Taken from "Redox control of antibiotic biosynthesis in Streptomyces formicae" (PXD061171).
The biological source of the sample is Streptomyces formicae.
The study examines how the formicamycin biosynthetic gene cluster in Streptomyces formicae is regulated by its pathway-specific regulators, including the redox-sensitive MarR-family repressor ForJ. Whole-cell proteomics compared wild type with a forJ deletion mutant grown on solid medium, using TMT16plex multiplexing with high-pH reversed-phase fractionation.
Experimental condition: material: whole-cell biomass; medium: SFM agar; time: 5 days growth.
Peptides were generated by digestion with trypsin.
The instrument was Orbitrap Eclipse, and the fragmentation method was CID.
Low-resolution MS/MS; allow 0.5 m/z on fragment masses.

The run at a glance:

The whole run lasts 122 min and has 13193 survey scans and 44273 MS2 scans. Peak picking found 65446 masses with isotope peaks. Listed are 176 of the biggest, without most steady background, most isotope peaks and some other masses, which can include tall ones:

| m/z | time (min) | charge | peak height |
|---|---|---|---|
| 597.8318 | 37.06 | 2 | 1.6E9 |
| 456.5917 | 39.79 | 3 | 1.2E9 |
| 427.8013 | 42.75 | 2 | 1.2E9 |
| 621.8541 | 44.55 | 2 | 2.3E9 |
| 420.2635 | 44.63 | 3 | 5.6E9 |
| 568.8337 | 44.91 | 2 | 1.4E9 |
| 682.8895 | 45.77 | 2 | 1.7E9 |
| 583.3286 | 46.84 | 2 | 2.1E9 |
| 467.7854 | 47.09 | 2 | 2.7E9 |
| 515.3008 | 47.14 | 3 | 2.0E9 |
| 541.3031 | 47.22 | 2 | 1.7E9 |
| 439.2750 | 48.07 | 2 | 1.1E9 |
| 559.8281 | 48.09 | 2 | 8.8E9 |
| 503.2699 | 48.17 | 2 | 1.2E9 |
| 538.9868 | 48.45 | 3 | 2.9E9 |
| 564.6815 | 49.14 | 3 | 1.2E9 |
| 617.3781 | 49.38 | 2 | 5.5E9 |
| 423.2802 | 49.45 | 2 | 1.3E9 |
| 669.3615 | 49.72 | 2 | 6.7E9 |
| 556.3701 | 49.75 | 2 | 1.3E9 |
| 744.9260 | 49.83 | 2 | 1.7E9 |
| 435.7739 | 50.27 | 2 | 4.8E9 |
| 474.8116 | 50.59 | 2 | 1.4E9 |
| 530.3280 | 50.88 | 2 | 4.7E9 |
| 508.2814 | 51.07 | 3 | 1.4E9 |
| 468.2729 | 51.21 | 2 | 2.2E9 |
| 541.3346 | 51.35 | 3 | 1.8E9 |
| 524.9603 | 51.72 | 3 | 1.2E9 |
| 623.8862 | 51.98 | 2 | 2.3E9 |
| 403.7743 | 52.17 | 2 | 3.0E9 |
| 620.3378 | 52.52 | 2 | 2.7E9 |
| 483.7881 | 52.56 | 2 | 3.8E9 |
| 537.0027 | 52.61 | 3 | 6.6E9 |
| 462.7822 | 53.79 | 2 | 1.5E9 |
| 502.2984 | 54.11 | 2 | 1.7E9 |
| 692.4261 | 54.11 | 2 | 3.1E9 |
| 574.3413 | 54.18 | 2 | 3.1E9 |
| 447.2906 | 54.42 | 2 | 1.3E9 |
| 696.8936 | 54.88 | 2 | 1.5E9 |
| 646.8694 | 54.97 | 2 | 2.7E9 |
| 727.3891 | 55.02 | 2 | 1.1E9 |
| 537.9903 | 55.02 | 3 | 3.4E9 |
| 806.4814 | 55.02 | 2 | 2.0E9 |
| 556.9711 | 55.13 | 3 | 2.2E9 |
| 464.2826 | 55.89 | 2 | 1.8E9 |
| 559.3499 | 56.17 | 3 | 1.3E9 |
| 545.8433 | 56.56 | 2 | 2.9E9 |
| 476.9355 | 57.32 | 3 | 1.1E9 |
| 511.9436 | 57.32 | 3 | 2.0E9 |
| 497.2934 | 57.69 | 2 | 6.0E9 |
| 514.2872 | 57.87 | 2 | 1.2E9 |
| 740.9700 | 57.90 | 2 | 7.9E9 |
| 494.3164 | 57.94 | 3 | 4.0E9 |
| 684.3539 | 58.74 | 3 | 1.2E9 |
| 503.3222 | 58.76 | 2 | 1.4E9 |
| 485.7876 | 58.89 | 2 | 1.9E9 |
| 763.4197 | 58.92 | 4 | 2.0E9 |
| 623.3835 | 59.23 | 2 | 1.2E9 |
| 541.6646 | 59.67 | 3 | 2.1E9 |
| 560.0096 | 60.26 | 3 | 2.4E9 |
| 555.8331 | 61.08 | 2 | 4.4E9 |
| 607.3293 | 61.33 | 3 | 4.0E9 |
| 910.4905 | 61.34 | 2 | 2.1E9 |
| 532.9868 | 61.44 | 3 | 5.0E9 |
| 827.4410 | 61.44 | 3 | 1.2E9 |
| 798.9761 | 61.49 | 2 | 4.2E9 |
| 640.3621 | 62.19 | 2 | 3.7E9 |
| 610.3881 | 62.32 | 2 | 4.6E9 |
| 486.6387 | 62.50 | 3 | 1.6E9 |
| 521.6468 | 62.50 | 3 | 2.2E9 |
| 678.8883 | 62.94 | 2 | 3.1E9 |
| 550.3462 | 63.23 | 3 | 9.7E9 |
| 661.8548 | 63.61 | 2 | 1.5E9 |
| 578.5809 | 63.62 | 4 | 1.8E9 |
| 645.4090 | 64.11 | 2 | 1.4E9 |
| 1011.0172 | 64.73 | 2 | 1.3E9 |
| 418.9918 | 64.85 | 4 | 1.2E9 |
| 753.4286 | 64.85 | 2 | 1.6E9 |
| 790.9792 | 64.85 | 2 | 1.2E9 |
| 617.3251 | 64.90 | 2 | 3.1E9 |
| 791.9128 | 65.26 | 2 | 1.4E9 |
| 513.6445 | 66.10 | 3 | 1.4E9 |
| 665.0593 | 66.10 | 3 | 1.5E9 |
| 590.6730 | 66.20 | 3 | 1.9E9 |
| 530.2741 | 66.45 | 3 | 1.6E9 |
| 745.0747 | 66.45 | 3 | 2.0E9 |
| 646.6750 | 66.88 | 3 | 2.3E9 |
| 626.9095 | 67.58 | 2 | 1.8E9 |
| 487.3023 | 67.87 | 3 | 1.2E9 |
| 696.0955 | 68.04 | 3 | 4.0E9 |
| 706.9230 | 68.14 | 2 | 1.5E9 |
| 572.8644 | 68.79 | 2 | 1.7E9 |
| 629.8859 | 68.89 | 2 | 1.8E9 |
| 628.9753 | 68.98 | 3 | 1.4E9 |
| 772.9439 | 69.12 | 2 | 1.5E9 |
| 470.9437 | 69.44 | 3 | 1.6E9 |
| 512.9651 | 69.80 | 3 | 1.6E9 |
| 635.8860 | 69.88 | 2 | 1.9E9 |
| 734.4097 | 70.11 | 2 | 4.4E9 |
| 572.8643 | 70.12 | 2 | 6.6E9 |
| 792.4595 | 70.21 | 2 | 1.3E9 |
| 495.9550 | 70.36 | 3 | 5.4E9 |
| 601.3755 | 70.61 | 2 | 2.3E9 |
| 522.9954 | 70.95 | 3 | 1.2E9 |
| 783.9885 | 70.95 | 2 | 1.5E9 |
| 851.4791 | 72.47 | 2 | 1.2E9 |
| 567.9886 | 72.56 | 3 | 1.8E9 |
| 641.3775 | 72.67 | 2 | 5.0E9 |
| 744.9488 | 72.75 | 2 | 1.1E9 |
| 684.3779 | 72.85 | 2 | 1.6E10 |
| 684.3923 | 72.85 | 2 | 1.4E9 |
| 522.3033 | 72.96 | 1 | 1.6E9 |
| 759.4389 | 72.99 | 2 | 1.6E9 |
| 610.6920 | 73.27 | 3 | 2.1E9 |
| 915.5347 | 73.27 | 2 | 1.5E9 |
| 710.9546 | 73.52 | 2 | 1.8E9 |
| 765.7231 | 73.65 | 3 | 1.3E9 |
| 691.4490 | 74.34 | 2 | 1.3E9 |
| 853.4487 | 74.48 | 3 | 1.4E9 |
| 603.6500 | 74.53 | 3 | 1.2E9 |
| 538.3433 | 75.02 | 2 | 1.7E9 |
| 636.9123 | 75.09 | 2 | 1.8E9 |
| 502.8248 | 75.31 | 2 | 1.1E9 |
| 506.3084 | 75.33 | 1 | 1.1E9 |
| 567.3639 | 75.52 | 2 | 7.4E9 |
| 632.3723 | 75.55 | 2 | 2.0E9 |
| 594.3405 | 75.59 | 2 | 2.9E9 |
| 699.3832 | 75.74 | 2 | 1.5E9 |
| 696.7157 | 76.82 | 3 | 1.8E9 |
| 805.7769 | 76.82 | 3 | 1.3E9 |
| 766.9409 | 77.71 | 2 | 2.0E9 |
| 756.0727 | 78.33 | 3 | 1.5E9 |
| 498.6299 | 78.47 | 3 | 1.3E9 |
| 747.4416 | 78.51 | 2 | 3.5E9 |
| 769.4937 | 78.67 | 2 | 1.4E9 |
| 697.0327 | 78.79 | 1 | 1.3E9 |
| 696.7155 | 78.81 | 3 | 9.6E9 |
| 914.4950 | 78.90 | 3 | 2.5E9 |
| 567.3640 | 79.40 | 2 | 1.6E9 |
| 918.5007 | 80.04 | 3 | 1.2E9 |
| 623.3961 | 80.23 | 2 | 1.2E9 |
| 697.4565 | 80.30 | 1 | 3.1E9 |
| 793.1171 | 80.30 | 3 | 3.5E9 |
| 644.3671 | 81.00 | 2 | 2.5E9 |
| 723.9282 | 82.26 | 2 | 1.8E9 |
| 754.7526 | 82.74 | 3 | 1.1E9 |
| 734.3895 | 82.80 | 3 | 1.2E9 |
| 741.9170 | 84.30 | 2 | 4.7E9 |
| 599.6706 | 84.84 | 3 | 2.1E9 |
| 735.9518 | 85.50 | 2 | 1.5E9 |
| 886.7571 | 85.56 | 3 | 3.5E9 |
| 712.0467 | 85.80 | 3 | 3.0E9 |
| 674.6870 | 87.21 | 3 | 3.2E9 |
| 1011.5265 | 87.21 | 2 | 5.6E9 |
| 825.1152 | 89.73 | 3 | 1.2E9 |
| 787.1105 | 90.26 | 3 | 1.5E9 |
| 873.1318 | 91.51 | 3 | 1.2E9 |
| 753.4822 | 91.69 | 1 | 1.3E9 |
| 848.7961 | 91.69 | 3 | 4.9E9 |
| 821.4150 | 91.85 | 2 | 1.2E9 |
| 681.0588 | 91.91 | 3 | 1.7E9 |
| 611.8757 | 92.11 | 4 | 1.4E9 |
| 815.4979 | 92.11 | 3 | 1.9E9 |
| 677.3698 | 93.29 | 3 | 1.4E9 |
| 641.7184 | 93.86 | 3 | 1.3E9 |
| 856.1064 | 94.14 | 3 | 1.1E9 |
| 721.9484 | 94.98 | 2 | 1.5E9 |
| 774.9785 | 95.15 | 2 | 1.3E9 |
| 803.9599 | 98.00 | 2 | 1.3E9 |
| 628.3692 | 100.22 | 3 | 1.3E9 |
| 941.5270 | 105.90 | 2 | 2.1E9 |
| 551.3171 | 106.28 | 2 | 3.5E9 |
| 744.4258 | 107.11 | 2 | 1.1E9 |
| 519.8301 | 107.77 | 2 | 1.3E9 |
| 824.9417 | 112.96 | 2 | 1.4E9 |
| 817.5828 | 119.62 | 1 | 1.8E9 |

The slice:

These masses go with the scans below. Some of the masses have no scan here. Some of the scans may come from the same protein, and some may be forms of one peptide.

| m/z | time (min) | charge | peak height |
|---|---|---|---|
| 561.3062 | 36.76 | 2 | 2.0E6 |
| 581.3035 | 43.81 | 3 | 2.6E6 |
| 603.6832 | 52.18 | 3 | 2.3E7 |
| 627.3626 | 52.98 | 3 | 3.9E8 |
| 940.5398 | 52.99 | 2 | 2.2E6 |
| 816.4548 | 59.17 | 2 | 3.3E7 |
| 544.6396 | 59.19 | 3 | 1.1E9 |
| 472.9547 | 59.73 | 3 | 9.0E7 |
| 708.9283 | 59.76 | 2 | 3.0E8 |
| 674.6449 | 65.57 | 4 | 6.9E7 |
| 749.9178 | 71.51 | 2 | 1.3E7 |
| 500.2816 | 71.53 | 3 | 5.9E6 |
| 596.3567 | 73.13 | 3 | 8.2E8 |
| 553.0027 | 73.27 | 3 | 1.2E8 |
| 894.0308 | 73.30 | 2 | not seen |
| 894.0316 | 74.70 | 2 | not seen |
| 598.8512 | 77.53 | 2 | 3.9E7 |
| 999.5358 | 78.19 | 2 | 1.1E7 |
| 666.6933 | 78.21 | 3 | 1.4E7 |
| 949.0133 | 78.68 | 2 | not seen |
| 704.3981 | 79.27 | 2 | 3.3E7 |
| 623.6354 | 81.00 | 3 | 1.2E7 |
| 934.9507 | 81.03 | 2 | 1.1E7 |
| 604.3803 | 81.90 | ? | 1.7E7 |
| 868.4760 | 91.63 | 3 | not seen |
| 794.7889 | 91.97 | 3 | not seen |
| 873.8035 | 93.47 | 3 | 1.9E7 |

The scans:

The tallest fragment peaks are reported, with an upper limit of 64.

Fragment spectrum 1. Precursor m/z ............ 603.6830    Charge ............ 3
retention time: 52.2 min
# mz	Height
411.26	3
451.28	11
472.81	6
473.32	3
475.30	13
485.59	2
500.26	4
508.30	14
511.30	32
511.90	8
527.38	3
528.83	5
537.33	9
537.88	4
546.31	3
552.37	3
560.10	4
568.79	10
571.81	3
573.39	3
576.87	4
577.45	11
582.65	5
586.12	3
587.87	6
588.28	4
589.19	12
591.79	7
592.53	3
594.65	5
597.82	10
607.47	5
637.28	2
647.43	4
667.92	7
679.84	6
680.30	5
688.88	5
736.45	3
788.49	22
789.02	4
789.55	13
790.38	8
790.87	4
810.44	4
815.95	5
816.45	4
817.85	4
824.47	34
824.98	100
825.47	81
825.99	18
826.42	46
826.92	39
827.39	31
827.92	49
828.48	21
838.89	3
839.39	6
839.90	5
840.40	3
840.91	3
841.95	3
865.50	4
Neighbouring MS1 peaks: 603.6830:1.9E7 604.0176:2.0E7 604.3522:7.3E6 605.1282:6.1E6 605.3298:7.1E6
Annotation:
y1: 451.28
b2: 475.30
y2: 508.30
y6^2: 511.30
b7^2: 537.33
y7^2: 568.79
parent-18^3: 597.82
y3: 607.47
y4: 736.45
b5: 788.49
y5: 865.50
Proposed sequence: [+304.2071]-GLPTDREEVGK[+304.2071], 99%
From: Putative sugar binding secreted protein (KY5_2940, A0A291Q8S2)

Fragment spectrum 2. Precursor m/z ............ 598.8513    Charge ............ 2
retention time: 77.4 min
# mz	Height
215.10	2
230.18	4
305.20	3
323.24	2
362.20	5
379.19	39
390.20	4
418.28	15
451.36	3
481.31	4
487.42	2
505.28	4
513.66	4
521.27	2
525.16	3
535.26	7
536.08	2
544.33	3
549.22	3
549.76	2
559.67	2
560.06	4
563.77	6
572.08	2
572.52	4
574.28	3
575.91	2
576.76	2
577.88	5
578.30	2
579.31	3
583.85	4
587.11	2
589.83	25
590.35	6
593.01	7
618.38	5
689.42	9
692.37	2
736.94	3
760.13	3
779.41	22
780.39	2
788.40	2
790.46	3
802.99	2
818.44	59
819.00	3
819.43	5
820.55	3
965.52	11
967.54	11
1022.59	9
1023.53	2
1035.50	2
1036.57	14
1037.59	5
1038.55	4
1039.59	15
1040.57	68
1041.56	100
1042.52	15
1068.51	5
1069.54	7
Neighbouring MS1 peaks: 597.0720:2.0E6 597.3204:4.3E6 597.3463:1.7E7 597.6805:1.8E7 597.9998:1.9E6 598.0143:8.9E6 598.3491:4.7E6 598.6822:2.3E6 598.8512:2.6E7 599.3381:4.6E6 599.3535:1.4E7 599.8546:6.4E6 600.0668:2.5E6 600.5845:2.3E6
Annotation:
y2-17: 215.10
y3-17: 362.20
y3: 379.19
b1: 418.28
b2: 505.28
y5: 579.31
parent-18^2: 589.83
b3: 618.38
b4: 689.42
y6: 692.37
y7: 779.41
y7 isotope: 780.39
a5: 790.46
b5: 818.44
b6: 965.52
b7: 1022.59
b7 isotope: 1023.53
Proposed sequence: [+304.2071]-LSLAEFGR, 99%
From: Adenosylhomocysteinase (ahcY, A0A291Q9P7)

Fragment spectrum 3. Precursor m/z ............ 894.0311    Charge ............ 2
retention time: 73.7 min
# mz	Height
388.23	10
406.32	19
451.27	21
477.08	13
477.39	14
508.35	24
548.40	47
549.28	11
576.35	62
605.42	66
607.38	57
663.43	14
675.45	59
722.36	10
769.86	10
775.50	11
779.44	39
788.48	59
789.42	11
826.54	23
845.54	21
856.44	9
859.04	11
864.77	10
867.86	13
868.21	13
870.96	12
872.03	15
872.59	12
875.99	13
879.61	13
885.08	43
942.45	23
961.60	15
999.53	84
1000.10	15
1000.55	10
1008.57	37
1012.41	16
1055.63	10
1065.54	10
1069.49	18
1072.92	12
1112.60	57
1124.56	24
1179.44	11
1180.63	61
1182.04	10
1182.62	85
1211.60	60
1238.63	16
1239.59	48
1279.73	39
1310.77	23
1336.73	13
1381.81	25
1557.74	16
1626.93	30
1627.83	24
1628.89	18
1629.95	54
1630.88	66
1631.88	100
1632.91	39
Annotation:
b1: 406.32
y1: 451.27
b2: 477.39
y2: 508.35
a3: 548.40
b3: 576.35
y3: 607.38
b4: 675.45
y4: 722.36
y5: 779.44
b5: 788.48
b5 isotope: 789.42
b6: 845.54
parent-18^2: 885.08
y6: 942.45
y7: 999.53
b7: 1008.57
b8: 1065.54
y8: 1112.60
b9: 1180.63
y9: 1211.60
b10: 1279.73
y10: 1310.77
b11: 1336.73
y11: 1381.81
Proposed sequence: [+304.2071]-TAVVLGYGDVGK[+304.2071], 99%
From: Adenosylhomocysteinase (ahcY, A0A291Q9P7)

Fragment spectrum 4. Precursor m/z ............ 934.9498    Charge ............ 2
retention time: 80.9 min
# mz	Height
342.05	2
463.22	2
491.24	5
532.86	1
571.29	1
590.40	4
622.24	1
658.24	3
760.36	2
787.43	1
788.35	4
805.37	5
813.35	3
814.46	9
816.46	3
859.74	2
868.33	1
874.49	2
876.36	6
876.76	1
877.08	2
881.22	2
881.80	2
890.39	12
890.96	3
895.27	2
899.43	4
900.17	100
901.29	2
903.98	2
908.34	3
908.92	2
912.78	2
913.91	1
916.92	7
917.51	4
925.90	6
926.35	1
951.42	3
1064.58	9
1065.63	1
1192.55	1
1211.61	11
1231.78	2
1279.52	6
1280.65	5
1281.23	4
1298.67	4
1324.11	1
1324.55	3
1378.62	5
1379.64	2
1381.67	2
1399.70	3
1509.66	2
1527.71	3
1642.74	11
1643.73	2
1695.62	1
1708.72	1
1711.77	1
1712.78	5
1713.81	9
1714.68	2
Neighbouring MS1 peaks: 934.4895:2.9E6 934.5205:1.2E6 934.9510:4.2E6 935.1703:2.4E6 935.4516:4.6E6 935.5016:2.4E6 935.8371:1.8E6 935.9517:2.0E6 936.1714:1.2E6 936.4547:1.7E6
Annotation:
y3: 342.05
b1: 491.24
y5: 571.29
b2: 590.40
y6: 658.24
y7-17: 788.35
y7: 805.37
b12^2: 890.39
parent-18^2: 925.90
b5: 951.42
b6: 1064.58
b6 isotope: 1065.63
b7: 1211.61
y11: 1279.52
b8: 1298.67
y12: 1378.62
y12 isotope: 1379.64
b9-18: 1381.67
b9: 1399.70
b10: 1527.71
b11: 1642.74
b11 isotope: 1643.73
Proposed sequence: [+304.2071]-WVSC[+57.0215]NIFSTQDHA, 99%
From: Adenosylhomocysteinase (ahcY, A0A291Q9P7)

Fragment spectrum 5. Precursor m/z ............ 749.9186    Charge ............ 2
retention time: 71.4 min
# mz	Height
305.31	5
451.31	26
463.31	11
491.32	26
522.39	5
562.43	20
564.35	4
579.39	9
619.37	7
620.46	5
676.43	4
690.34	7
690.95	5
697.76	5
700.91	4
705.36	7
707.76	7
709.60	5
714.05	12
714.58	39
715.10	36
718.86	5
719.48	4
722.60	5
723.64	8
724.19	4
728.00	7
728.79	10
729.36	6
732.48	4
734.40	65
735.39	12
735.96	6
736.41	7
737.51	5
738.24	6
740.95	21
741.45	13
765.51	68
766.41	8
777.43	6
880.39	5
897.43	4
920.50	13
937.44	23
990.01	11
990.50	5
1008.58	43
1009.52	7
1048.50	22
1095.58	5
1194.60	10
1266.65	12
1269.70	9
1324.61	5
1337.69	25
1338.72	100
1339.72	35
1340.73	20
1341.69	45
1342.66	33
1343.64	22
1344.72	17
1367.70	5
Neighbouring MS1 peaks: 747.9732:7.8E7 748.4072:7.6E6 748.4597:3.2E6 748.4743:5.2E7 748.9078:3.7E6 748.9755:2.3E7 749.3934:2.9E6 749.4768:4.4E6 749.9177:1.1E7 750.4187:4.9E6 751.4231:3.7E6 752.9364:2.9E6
Annotation:
y1: 451.31
a1: 463.31
b1: 491.32
b2: 562.43
y2: 579.39
b3: 619.37
b4: 734.40
b4 isotope: 735.39
parent-18^2: 740.95
y3: 765.51
y3 isotope: 766.41
y4: 880.39
b5: 920.50
y5: 937.44
y6-18: 990.50
y6: 1008.58
y6 isotope: 1009.52
b6: 1048.50
Proposed sequence: [+304.2071]-WAGDWQK[+304.2071], 99%
From: Putative sugar binding secreted protein (KY5_2940, A0A291Q8S2)

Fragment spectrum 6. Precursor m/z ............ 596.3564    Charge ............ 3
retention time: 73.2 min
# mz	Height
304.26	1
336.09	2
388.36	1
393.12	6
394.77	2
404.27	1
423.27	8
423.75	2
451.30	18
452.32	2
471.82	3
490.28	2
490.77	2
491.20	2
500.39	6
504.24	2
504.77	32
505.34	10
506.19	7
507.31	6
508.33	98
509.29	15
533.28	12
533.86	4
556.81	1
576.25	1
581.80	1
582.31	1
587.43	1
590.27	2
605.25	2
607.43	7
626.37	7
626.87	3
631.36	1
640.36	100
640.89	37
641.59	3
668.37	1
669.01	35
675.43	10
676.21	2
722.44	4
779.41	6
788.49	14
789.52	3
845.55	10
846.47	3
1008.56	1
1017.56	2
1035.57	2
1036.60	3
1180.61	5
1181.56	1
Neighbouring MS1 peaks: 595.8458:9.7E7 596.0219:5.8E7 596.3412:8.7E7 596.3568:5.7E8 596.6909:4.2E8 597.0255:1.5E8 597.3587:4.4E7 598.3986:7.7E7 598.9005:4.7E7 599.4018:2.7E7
Same neutral mass as scan 3, in a different charge state. Shared peaks include scan 3's b6, b7, b9, y1, y2, y3, y4 and y5.
Annotation:
b6^2: 423.27
y1: 451.30
y1 isotope: 452.32
y6^2: 471.82
y7^2: 500.39
b7^2: 504.77
y2: 508.33
y2 isotope: 509.29
b8^2: 533.28
y3: 607.43
b10^2: 640.36
b11^2: 669.01
b4: 675.43
y4: 722.44
y5: 779.41
b5: 788.49
b5 isotope: 789.52
b6: 845.55
b6 isotope: 846.47
b7: 1008.56
b9: 1180.61
b9 isotope: 1181.56
Proposed sequence: [+304.2071]-TAVVLGYGDVGK[+304.2071], 99%
From: Adenosylhomocysteinase (ahcY, A0A291Q9P7)

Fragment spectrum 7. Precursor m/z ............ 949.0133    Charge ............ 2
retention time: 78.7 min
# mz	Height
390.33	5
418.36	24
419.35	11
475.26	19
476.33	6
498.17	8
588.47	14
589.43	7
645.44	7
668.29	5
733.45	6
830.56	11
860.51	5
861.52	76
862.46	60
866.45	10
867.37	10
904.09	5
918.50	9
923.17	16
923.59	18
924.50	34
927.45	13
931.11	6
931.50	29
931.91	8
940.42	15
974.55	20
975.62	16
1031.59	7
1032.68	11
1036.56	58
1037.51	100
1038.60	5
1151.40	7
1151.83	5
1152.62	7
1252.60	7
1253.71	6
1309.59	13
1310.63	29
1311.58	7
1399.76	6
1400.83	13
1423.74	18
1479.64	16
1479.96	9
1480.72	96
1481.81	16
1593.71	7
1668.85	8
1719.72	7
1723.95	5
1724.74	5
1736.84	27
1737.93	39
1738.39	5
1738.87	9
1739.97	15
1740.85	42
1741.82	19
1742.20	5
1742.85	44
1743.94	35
Annotation:
a1: 390.33
b1: 418.36
b2: 475.26
b2 isotope: 476.33
y3: 498.17
b3: 588.47
b4: 645.44
y5: 668.29
b6: 861.52
y7: 866.45
y8: 923.59
b7: 974.55
b8: 1031.59
y9: 1036.56
y10: 1151.40
y11: 1252.60
y11 isotope: 1253.71
y12: 1309.59
b12: 1399.76
y14: 1479.64
Proposed sequence: [+304.2071]-IGLGTDIGPTGIC[+57.0215]YR, 99%
From: Putative sugar binding secreted protein (KY5_2940, A0A291Q8S2)

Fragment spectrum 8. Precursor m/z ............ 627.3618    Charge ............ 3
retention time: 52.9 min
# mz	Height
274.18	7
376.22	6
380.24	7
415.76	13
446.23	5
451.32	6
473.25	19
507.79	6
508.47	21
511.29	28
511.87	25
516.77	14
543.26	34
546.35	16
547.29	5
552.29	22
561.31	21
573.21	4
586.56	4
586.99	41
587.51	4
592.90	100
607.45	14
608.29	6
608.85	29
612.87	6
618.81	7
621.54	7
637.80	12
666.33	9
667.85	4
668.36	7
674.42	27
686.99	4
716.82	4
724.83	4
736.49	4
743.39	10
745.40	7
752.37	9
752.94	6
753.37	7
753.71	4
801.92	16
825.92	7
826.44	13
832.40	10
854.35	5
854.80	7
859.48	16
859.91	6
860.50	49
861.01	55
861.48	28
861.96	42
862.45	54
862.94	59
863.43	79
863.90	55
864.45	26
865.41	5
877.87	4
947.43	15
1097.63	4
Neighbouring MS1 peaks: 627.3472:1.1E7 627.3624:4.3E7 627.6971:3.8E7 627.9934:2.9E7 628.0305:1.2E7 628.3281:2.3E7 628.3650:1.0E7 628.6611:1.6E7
Compared with scan 1, this peptide measures about 71.04 Da heavier. Shared peaks include scan 1's y1, y3, y4 and y6^2. Shifted by that mass: that scan's b2 to 546.35 (b3 here), b5 to 859.48 (b6 here).
Annotation:
b1: 376.22
y1: 451.32
y2 or b7^2: 508.47
y6^2: 511.29
b3: 546.35
b3 isotope: 547.29
y3: 607.45
y3 isotope: 608.29
parent-18^3: 621.54
b9^2: 637.80
y9^2: 667.85
b10^2: 686.99
y4: 736.49
y11^2: 752.94
b6: 859.48
Proposed sequence: [+304.2071]-AGLPTDREEVGK[+304.2071], 90%
From: Putative sugar binding secreted protein (KY5_2940, A0A291Q8S2)

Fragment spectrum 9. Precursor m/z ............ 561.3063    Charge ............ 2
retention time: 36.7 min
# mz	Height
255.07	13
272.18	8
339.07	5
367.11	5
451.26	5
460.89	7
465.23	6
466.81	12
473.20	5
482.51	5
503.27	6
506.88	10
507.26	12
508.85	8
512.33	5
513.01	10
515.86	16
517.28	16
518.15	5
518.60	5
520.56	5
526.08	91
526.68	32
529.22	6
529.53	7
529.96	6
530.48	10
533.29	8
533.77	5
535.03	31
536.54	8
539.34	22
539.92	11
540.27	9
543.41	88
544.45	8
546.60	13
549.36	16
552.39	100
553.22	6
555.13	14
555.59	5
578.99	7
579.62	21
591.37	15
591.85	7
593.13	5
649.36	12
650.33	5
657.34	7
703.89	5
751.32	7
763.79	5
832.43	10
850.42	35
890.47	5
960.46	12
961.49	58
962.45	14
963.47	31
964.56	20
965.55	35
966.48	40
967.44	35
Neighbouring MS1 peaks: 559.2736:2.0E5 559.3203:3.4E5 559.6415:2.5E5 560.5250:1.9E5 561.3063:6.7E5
Annotation:
y2-17: 255.07
y2: 272.18
b1: 465.23
y4: 473.20
parent-18^2: 552.39
b3: 649.36
b3 isotope: 650.33
y6: 657.34
b5-18: 832.43
b5: 850.42
Proposed sequence: [+304.2071]-C[+57.0215]ALSNPR, 45%; alternatively [+304.2071]-C[+57.0215]NATVPR, 15%

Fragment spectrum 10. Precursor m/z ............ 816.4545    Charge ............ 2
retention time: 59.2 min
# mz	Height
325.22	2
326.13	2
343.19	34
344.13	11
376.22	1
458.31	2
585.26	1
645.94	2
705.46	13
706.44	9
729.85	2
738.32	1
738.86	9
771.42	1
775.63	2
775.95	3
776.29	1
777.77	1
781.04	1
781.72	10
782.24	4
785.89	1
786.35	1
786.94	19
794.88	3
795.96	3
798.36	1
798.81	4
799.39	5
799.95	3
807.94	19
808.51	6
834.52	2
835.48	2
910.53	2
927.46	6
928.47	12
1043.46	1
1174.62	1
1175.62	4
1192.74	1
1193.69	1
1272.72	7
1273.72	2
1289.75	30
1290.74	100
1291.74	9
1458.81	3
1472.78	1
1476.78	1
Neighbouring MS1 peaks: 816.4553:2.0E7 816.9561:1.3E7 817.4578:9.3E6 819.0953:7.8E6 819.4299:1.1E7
Annotation:
y3: 343.19
y4: 458.31
b4: 705.46
y8-17: 910.53
y8: 927.46
b9-17: 1272.72
b9-17 isotope: 1273.72
b9: 1289.75
Proposed sequence: [+304.2071]-ATLDEALRDPAR, 99%
From: UTP--glucose-1-phosphate uridylyltransferase (KY5_0696c, A0A291Q2M0)

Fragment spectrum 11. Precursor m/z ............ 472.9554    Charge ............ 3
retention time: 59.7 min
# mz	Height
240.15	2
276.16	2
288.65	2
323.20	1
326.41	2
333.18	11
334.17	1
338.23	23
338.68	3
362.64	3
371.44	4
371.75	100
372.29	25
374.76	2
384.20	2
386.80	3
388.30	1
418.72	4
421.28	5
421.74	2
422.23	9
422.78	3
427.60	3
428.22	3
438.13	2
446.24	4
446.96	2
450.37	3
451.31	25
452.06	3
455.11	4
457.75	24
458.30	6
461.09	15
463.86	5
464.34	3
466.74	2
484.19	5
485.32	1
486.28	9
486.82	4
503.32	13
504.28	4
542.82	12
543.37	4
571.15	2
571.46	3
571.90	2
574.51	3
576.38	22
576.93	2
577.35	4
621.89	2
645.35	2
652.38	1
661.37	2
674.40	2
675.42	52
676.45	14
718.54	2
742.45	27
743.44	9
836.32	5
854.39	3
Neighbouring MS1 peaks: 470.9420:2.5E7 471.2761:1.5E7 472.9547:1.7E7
Annotation:
y2: 276.16
y3: 333.18
b4^2: 338.23
y8^2: 371.75
y9^2: 421.28
b6^2: 422.23
y4-18: 428.22
y4: 446.24
b7^2: 457.75
b8^2 or y5-17: 486.28
y5: 503.32
y5 isotope: 504.28
b9^2: 542.82
b10^2: 571.46
b3: 576.38
y7: 645.35
b4: 675.42
b4 isotope: 676.45
y8: 742.45
y8 isotope: 743.44
Proposed sequence: [+304.2071]-TAVVPAAGLGTR, 99%
From: UTP--glucose-1-phosphate uridylyltransferase (KY5_0696c, A0A291Q2M0)

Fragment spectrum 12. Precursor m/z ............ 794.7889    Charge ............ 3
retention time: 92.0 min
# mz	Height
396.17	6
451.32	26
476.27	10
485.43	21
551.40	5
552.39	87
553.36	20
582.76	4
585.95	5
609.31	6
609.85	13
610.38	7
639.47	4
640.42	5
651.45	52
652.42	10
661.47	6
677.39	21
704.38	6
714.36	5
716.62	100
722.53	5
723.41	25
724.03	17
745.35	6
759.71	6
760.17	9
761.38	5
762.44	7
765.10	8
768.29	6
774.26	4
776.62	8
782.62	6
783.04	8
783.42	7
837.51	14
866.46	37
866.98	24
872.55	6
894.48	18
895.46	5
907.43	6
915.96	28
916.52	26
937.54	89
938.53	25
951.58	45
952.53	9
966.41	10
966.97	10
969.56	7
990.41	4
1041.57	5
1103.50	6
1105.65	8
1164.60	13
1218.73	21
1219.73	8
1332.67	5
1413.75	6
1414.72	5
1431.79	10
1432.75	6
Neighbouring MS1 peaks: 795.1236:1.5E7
Annotation:
y1: 451.32
y6^2: 476.27
y2: 552.39
y8^2: 582.76
b9^2: 609.85
y9^2: 639.47
y3: 651.45
y3 isotope: 652.42
b4: 677.39
y4-18: 704.38
b11^2: 716.62
y4: 722.53
y11^2: 723.41
a5: 762.44
y5: 837.51
b14^2: 866.46
b15^2: 915.96
b6: 937.54
b6 isotope: 938.53
y6: 951.58
y6 isotope: 952.53
b16^2: 966.97
b8: 1105.65
y8: 1164.60
b9: 1218.73
b9 isotope: 1219.73
b10: 1332.67
b11: 1431.79
b11 isotope: 1432.75
Proposed sequence: [+304.2071]-DGSLLFPAINVNDAVTK[+304.2071], 99%
From: Adenosylhomocysteinase (ahcY, A0A291Q9P7)

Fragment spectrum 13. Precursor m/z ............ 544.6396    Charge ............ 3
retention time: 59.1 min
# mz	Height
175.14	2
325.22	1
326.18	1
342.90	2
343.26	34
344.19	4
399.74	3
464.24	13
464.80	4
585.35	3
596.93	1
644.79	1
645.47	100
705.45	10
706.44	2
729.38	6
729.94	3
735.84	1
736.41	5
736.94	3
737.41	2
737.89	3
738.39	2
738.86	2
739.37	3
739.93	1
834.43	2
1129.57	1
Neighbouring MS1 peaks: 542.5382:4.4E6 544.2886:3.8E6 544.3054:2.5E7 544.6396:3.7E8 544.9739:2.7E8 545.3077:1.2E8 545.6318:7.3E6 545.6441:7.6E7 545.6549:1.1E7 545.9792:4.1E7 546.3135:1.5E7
Annotation:
y1: 175.14
y3-18: 325.22
y3: 343.26
y7^2: 399.74
y8^2: 464.24
b9^2: 645.47
b4: 705.45
b4 isotope: 706.44
b11^2: 729.38
b5: 834.43
Proposed sequence: [+304.2071]-ATLDEALRDPAR, 90%
From: UTP--glucose-1-phosphate uridylyltransferase (KY5_0696c, A0A291Q2M0)

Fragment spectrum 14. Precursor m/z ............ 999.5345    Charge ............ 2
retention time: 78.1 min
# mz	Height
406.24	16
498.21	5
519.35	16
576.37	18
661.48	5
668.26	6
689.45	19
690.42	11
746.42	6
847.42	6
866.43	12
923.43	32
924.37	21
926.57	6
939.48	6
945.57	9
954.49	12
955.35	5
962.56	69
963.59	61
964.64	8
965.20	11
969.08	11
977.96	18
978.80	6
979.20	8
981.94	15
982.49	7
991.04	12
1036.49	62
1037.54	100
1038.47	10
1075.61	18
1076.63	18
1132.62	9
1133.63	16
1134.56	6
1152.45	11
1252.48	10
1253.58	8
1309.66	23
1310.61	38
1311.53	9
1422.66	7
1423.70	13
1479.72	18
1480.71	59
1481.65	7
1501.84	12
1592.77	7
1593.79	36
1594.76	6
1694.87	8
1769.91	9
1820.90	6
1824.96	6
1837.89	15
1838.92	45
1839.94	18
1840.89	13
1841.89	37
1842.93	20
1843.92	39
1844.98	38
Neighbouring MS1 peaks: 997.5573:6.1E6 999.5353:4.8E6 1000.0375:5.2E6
Compared with scan 7, this peptide measures about 101.04 Da heavier. Recurring here: that scan's y3, y5, y7, y8, y9, y11, y12 and y14. Moved by the same mass: scan 7's b1 to 519.35 (b2 here), b2 to 576.37 (b3 here), b3 to 689.45 (b4 here), b4 to 746.42 (b5 here), b6 to 962.56 (b7 here).
Annotation:
b1: 406.24
y3: 498.21
b2: 519.35
b3: 576.37
a4: 661.48
y5: 668.26
b4: 689.45
b4 isotope: 690.42
b5: 746.42
b6: 847.42
y7: 866.43
y8: 923.43
y8 isotope: 924.37
b7: 962.56
y9: 1036.49
b8: 1075.61
b9: 1132.62
y10-18: 1133.63
y11: 1252.48
y11 isotope: 1253.58
y12: 1309.66
y13: 1422.66
y14: 1479.72
y15: 1592.77
Proposed sequence: [+304.2071]-TIGLGTDIGPTGIC[+57.0215]YR, 99%
From: Putative sugar binding secreted protein (KY5_2940, A0A291Q8S2)

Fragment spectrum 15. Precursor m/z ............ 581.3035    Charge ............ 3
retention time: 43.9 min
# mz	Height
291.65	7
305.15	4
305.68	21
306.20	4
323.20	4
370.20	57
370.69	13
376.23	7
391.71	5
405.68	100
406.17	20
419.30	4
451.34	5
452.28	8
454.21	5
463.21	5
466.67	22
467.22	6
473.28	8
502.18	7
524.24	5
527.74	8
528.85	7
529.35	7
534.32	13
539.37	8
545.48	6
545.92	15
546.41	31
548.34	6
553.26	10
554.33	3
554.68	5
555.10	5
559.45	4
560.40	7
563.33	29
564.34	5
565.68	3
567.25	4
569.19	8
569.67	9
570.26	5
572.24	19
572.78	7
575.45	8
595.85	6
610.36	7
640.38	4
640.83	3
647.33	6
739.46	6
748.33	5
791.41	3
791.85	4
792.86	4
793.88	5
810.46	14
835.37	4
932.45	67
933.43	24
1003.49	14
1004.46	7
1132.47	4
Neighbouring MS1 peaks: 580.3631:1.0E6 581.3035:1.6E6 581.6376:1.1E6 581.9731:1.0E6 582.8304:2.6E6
Annotation:
b3^2: 305.68
b4^2: 370.20
b1: 376.23
b5^2: 405.68
b6^2: 454.21
y4: 463.21
y9^2: 466.67
b2: 473.28
y5: 534.32
b8^2: 548.34
parent-18^3: 575.45
b3: 610.36
b10^2: 640.38
y6: 647.33
b4: 739.46
y7: 748.33
b5: 810.46
y8: 835.37
y9: 932.45
y9 isotope: 933.43
y10: 1003.49
y10 isotope: 1004.46
y11: 1132.47
Proposed sequence: [+304.2071]-APHEAPSTLAC[+57.0215]AGR, 99%
From: UTP--glucose-1-phosphate uridylyltransferase (KY5_0696c, A0A291Q2M0)

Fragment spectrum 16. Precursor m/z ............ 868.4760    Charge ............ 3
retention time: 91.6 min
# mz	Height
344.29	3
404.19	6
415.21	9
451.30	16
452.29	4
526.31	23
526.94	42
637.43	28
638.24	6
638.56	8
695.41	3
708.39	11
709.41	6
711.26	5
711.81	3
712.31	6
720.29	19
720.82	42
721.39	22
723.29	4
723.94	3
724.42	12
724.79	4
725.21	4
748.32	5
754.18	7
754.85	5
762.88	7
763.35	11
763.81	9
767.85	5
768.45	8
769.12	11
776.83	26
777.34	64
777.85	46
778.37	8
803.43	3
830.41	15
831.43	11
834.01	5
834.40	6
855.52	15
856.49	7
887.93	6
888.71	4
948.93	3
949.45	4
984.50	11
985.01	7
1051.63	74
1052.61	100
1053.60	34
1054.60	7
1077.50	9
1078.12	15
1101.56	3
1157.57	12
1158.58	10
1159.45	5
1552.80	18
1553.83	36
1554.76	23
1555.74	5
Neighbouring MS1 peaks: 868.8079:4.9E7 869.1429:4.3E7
Annotation:
b1: 404.19
y1: 451.30
y1 isotope: 452.29
y6^2: 526.31
y2: 637.43
y2 isotope: 638.24
y3: 708.39
y3 isotope: 709.41
b12^2: 720.82
y10^2: 724.42
b13^2: 777.34
y4: 855.52
y4 isotope: 856.49
b17^2: 984.50
y6: 1051.63
b18^2: 1077.50
b9: 1157.57
b9 isotope: 1158.58
b13: 1552.80
Proposed sequence: [+304.2071]-VGPNGTPDDPQGIPVFAWK[+304.2071], 90%
From: Adenosylhomocysteinase (ahcY, A0A291Q9P7)

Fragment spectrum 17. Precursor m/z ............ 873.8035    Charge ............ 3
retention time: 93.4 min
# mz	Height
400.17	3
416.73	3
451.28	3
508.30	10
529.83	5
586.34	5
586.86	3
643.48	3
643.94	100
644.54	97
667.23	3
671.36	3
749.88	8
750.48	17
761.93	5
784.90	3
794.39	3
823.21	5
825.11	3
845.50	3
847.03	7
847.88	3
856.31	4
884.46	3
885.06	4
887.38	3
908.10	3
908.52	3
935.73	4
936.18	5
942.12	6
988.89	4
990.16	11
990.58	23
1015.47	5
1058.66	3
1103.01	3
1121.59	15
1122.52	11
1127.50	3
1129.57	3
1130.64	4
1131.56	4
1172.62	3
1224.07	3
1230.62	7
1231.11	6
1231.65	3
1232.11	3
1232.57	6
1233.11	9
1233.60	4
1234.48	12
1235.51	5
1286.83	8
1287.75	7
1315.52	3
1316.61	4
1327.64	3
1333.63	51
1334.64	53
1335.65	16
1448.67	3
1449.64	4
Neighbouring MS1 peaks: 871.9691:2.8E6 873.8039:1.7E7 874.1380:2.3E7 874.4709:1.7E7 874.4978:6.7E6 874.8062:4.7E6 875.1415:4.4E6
Annotation:
b4^2: 416.73
b6^2: 529.83
b8^2: 643.94
y5: 644.54
b10^2: 749.88
y17^2: 1015.47
b6: 1058.66
y9: 1121.59
y9 isotope: 1122.52
b8: 1286.83
b8 isotope: 1287.75
y11-17: 1316.61
y11: 1333.63
y11 isotope: 1334.64
y12: 1448.67
Proposed sequence: [+304.2071]-ERIELLLDPDSFNEVEQLR, 90%
From: Acetyl-coenzyme A carboxyl transferase alpha chain (KY5_5712, A0A291QG11)

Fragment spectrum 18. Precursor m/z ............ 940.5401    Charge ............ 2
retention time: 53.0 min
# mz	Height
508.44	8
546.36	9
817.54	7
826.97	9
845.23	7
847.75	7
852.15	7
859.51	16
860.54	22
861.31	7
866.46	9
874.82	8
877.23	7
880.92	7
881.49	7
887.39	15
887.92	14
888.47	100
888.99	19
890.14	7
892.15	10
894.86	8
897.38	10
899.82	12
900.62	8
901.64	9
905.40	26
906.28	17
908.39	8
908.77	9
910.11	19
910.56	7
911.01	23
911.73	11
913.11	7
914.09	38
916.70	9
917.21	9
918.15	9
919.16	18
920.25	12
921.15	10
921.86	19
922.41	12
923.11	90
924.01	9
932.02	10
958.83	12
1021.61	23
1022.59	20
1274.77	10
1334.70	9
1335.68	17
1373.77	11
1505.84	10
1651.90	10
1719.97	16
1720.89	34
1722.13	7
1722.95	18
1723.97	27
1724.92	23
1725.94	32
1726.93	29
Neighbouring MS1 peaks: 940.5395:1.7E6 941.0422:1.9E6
Against scan 1, the neutral mass is about 71.04 Da heavier. The peaks in common include that scan's y2. Moved by the same mass: scan 1's b2 to 546.36 (b3 here), b5 to 859.51 (b6 here).
Annotation:
y2: 508.44
b3: 546.36
b6: 859.51
y6: 1021.61
y9: 1334.70
Proposed sequence: [+304.2071]-AGLPTDREEVGK[+304.2071], 90%
From: Putative sugar binding secreted protein (KY5_2940, A0A291Q8S2)

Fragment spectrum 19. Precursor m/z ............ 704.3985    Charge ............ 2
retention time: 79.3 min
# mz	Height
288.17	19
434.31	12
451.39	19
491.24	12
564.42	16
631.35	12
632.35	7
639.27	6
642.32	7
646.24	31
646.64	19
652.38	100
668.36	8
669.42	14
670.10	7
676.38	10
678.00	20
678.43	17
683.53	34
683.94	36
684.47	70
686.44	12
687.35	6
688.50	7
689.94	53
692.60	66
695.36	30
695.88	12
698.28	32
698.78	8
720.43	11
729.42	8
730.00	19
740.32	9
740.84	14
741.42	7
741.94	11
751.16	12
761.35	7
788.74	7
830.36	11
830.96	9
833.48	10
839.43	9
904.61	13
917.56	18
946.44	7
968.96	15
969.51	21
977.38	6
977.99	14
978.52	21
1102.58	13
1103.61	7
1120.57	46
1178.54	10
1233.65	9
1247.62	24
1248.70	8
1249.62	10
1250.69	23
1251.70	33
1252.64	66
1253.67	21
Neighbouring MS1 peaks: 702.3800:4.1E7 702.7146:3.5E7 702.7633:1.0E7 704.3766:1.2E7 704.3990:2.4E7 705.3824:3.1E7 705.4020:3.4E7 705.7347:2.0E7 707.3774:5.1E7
Annotation:
y2: 288.17
b1: 491.24
a2: 564.42
y6: 688.50
a3: 692.60
parent-18^2: 695.36
b3: 720.43
b4: 833.48
b5: 904.61
y8: 917.56
b7-18: 1102.58
b7: 1120.57
b8: 1233.65
Proposed sequence: [+304.2071]-WTQLASEIR, 99%
From: Adenosylhomocysteinase (ahcY, A0A291Q9P7)

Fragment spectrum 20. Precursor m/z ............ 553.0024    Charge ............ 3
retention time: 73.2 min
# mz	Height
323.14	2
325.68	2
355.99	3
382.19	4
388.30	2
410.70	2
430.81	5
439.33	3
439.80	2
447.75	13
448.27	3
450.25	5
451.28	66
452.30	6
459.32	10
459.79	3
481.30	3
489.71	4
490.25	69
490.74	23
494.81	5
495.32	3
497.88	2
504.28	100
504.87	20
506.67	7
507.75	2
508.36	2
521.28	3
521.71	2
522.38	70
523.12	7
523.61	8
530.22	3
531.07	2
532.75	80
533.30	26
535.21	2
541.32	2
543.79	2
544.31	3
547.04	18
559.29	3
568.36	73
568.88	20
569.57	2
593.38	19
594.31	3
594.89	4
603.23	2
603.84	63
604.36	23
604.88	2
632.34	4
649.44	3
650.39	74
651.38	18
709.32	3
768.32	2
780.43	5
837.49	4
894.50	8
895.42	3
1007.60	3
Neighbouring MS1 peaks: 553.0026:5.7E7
Annotation:
y1: 451.28
y2-18: 504.28
y2: 522.38
b6^2: 532.75
b7^2: 568.36
y3: 593.38
y3 isotope: 594.31
b8^2 or y8^2: 603.84
Proposed sequence: [+304.2071]-FLDLDRAAK[+304.2071], 99%
From: CRISPR-associated helicase Cas3 (cas3, A0ABY3WWT9)

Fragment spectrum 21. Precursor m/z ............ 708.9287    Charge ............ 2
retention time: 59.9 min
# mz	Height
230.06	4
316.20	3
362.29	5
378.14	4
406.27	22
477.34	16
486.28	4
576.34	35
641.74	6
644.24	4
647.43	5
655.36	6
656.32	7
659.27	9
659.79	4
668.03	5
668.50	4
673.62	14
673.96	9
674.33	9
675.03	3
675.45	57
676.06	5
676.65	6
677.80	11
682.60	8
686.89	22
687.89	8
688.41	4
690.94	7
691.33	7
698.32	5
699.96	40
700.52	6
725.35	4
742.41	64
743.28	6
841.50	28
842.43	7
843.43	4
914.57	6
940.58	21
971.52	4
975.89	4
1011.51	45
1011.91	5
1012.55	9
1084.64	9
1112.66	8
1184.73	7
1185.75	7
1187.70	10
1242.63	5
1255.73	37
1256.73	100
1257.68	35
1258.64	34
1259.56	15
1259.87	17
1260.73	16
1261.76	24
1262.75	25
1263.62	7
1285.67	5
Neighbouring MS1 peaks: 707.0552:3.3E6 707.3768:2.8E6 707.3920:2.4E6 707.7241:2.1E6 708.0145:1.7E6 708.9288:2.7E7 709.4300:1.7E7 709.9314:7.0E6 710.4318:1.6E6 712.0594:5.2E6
Same neutral mass as scan 11, at another charge and at about the same time. Shared peaks include that scan's b3, b4 and y8.
Annotation:
y3-17: 316.20
b1: 406.27
b2: 477.34
y5-17: 486.28
b3: 576.34
a4: 647.43
b4: 675.45
parent-18^2: 699.96
y8-17: 725.35
y8: 742.41
y8 isotope: 743.28
y9: 841.50
y9 isotope: 842.43
b7: 914.57
y10: 940.58
b8: 971.52
y11: 1011.51
b9: 1084.64
b11: 1242.63
Proposed sequence: [+304.2071]-TAVVPAAGLGTR, 99%
From: UTP--glucose-1-phosphate uridylyltransferase (KY5_0696c, A0A291Q2M0)

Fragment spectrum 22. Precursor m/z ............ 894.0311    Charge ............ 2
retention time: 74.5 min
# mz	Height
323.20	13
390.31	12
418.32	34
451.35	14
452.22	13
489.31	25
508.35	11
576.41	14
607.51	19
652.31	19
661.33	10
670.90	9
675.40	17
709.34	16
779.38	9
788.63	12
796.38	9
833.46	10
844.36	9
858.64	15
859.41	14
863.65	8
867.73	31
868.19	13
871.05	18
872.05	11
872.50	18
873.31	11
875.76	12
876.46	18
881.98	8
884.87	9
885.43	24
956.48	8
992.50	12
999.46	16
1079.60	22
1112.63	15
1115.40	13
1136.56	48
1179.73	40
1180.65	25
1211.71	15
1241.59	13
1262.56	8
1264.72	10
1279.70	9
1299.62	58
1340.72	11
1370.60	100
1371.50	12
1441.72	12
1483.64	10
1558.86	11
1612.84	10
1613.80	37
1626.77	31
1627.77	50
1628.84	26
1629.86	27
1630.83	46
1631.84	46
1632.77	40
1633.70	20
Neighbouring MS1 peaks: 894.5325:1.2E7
The same precursor as scan 3. Recurring here: that scan's b10, y1, y2, y3, y5, y7, y8 and y9.
Annotation:
y1: 451.35
y2: 508.35
b3: 576.41
y3: 607.51
b4: 675.40
y5: 779.38
b5: 788.63
parent-18^2: 884.87
y7: 999.46
y8: 1112.63
y9: 1211.71
b10: 1279.70
Proposed sequence: [+304.2071]-TAVVLGYGDVGK[+304.2071], 90%
From: Adenosylhomocysteinase (ahcY, A0A291Q9P7)

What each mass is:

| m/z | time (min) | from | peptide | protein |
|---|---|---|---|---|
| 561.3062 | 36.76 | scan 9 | [+304.2071]-C[+57.0215]ALSNPR (only a guess) | - |
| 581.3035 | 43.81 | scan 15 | [+304.2071]-APHEAPSTLAC[+57.0215]AGR | UTP--glucose-1-phosphate uridylyltransferase (A0A291Q2M0) |
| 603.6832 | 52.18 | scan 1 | [+304.2071]-GLPTDREEVGK[+304.2071] | Putative sugar binding secreted protein (A0A291Q8S2) |
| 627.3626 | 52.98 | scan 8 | [+304.2071]-AGLPTDREEVGK[+304.2071] | Putative sugar binding secreted protein (A0A291Q8S2) |
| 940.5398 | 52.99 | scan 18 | [+304.2071]-AGLPTDREEVGK[+304.2071] | Putative sugar binding secreted protein (A0A291Q8S2) |
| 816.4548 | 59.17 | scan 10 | [+304.2071]-ATLDEALRDPAR | UTP--glucose-1-phosphate uridylyltransferase (A0A291Q2M0) |
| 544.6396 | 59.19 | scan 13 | [+304.2071]-ATLDEALRDPAR | UTP--glucose-1-phosphate uridylyltransferase (A0A291Q2M0) |
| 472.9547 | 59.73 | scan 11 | [+304.2071]-TAVVPAAGLGTR | UTP--glucose-1-phosphate uridylyltransferase (A0A291Q2M0) |
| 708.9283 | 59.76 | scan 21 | [+304.2071]-TAVVPAAGLGTR | UTP--glucose-1-phosphate uridylyltransferase (A0A291Q2M0) |
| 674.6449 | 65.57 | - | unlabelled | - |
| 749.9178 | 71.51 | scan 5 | [+304.2071]-WAGDWQK[+304.2071] | Putative sugar binding secreted protein (A0A291Q8S2) |
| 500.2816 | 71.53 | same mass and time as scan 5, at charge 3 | [+304.2071]-WAGDWQK[+304.2071] | Putative sugar binding secreted protein (A0A291Q8S2) |
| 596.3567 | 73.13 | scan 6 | [+304.2071]-TAVVLGYGDVGK[+304.2071] | ahcY |
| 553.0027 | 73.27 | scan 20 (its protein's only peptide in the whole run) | [+304.2071]-FLDLDRAAK[+304.2071] | cas3 (rests on one peptide) |
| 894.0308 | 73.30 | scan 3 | [+304.2071]-TAVVLGYGDVGK[+304.2071] | ahcY |
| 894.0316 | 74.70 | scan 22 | [+304.2071]-TAVVLGYGDVGK[+304.2071] | ahcY |
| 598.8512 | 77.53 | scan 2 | [+304.2071]-LSLAEFGR | ahcY |
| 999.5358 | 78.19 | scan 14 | [+304.2071]-TIGLGTDIGPTGIC[+57.0215]YR | Putative sugar binding secreted protein (A0A291Q8S2) |
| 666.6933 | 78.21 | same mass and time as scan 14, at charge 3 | [+304.2071]-TIGLGTDIGPTGIC[+57.0215]YR | Putative sugar binding secreted protein (A0A291Q8S2) |
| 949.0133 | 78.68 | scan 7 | [+304.2071]-IGLGTDIGPTGIC[+57.0215]YR | Putative sugar binding secreted protein (A0A291Q8S2) |
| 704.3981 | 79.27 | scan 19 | [+304.2071]-WTQLASEIR | ahcY |
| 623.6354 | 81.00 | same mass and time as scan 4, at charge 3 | [+304.2071]-WVSC[+57.0215]NIFSTQDHA | ahcY |
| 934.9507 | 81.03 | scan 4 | [+304.2071]-WVSC[+57.0215]NIFSTQDHA | ahcY |
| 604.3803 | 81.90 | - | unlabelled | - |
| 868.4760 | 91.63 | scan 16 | [+304.2071]-VGPNGTPDDPQGIPVFAWK[+304.2071] | ahcY |
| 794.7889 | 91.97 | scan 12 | [+304.2071]-DGSLLFPAINVNDAVTK[+304.2071] | ahcY |
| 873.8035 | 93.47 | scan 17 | [+304.2071]-ERIELLLDPDSFNEVEQLR | Acetyl-coenzyme A carboxyl transferase alpha chain (A0A291QG11) |

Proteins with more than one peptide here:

- Scans 1, 5, 7, 8, 14 and 18: 5 peptides of Putative sugar binding secreted protein (KY5_2940, A0A291Q8S2). These scans cover residues 156-171, 178-189 and 191-197 of its 444 residues.
- Scans 2, 3, 4, 6, 12, 16, 19 and 22: 6 peptides of Adenosylhomocysteinase (ahcY, A0A291Q9P7). These scans cover residues 14-21, 78-90, 96-114, 194-202, 221-237 and 266-277 of its 484 residues.
- Scans 10, 11, 13, 15 and 21: 3 peptides of UTP--glucose-1-phosphate uridylyltransferase (KY5_0696c, A0A291Q2M0). These scans cover residues 9-20, 198-211 and 270-281 of its 303 residues.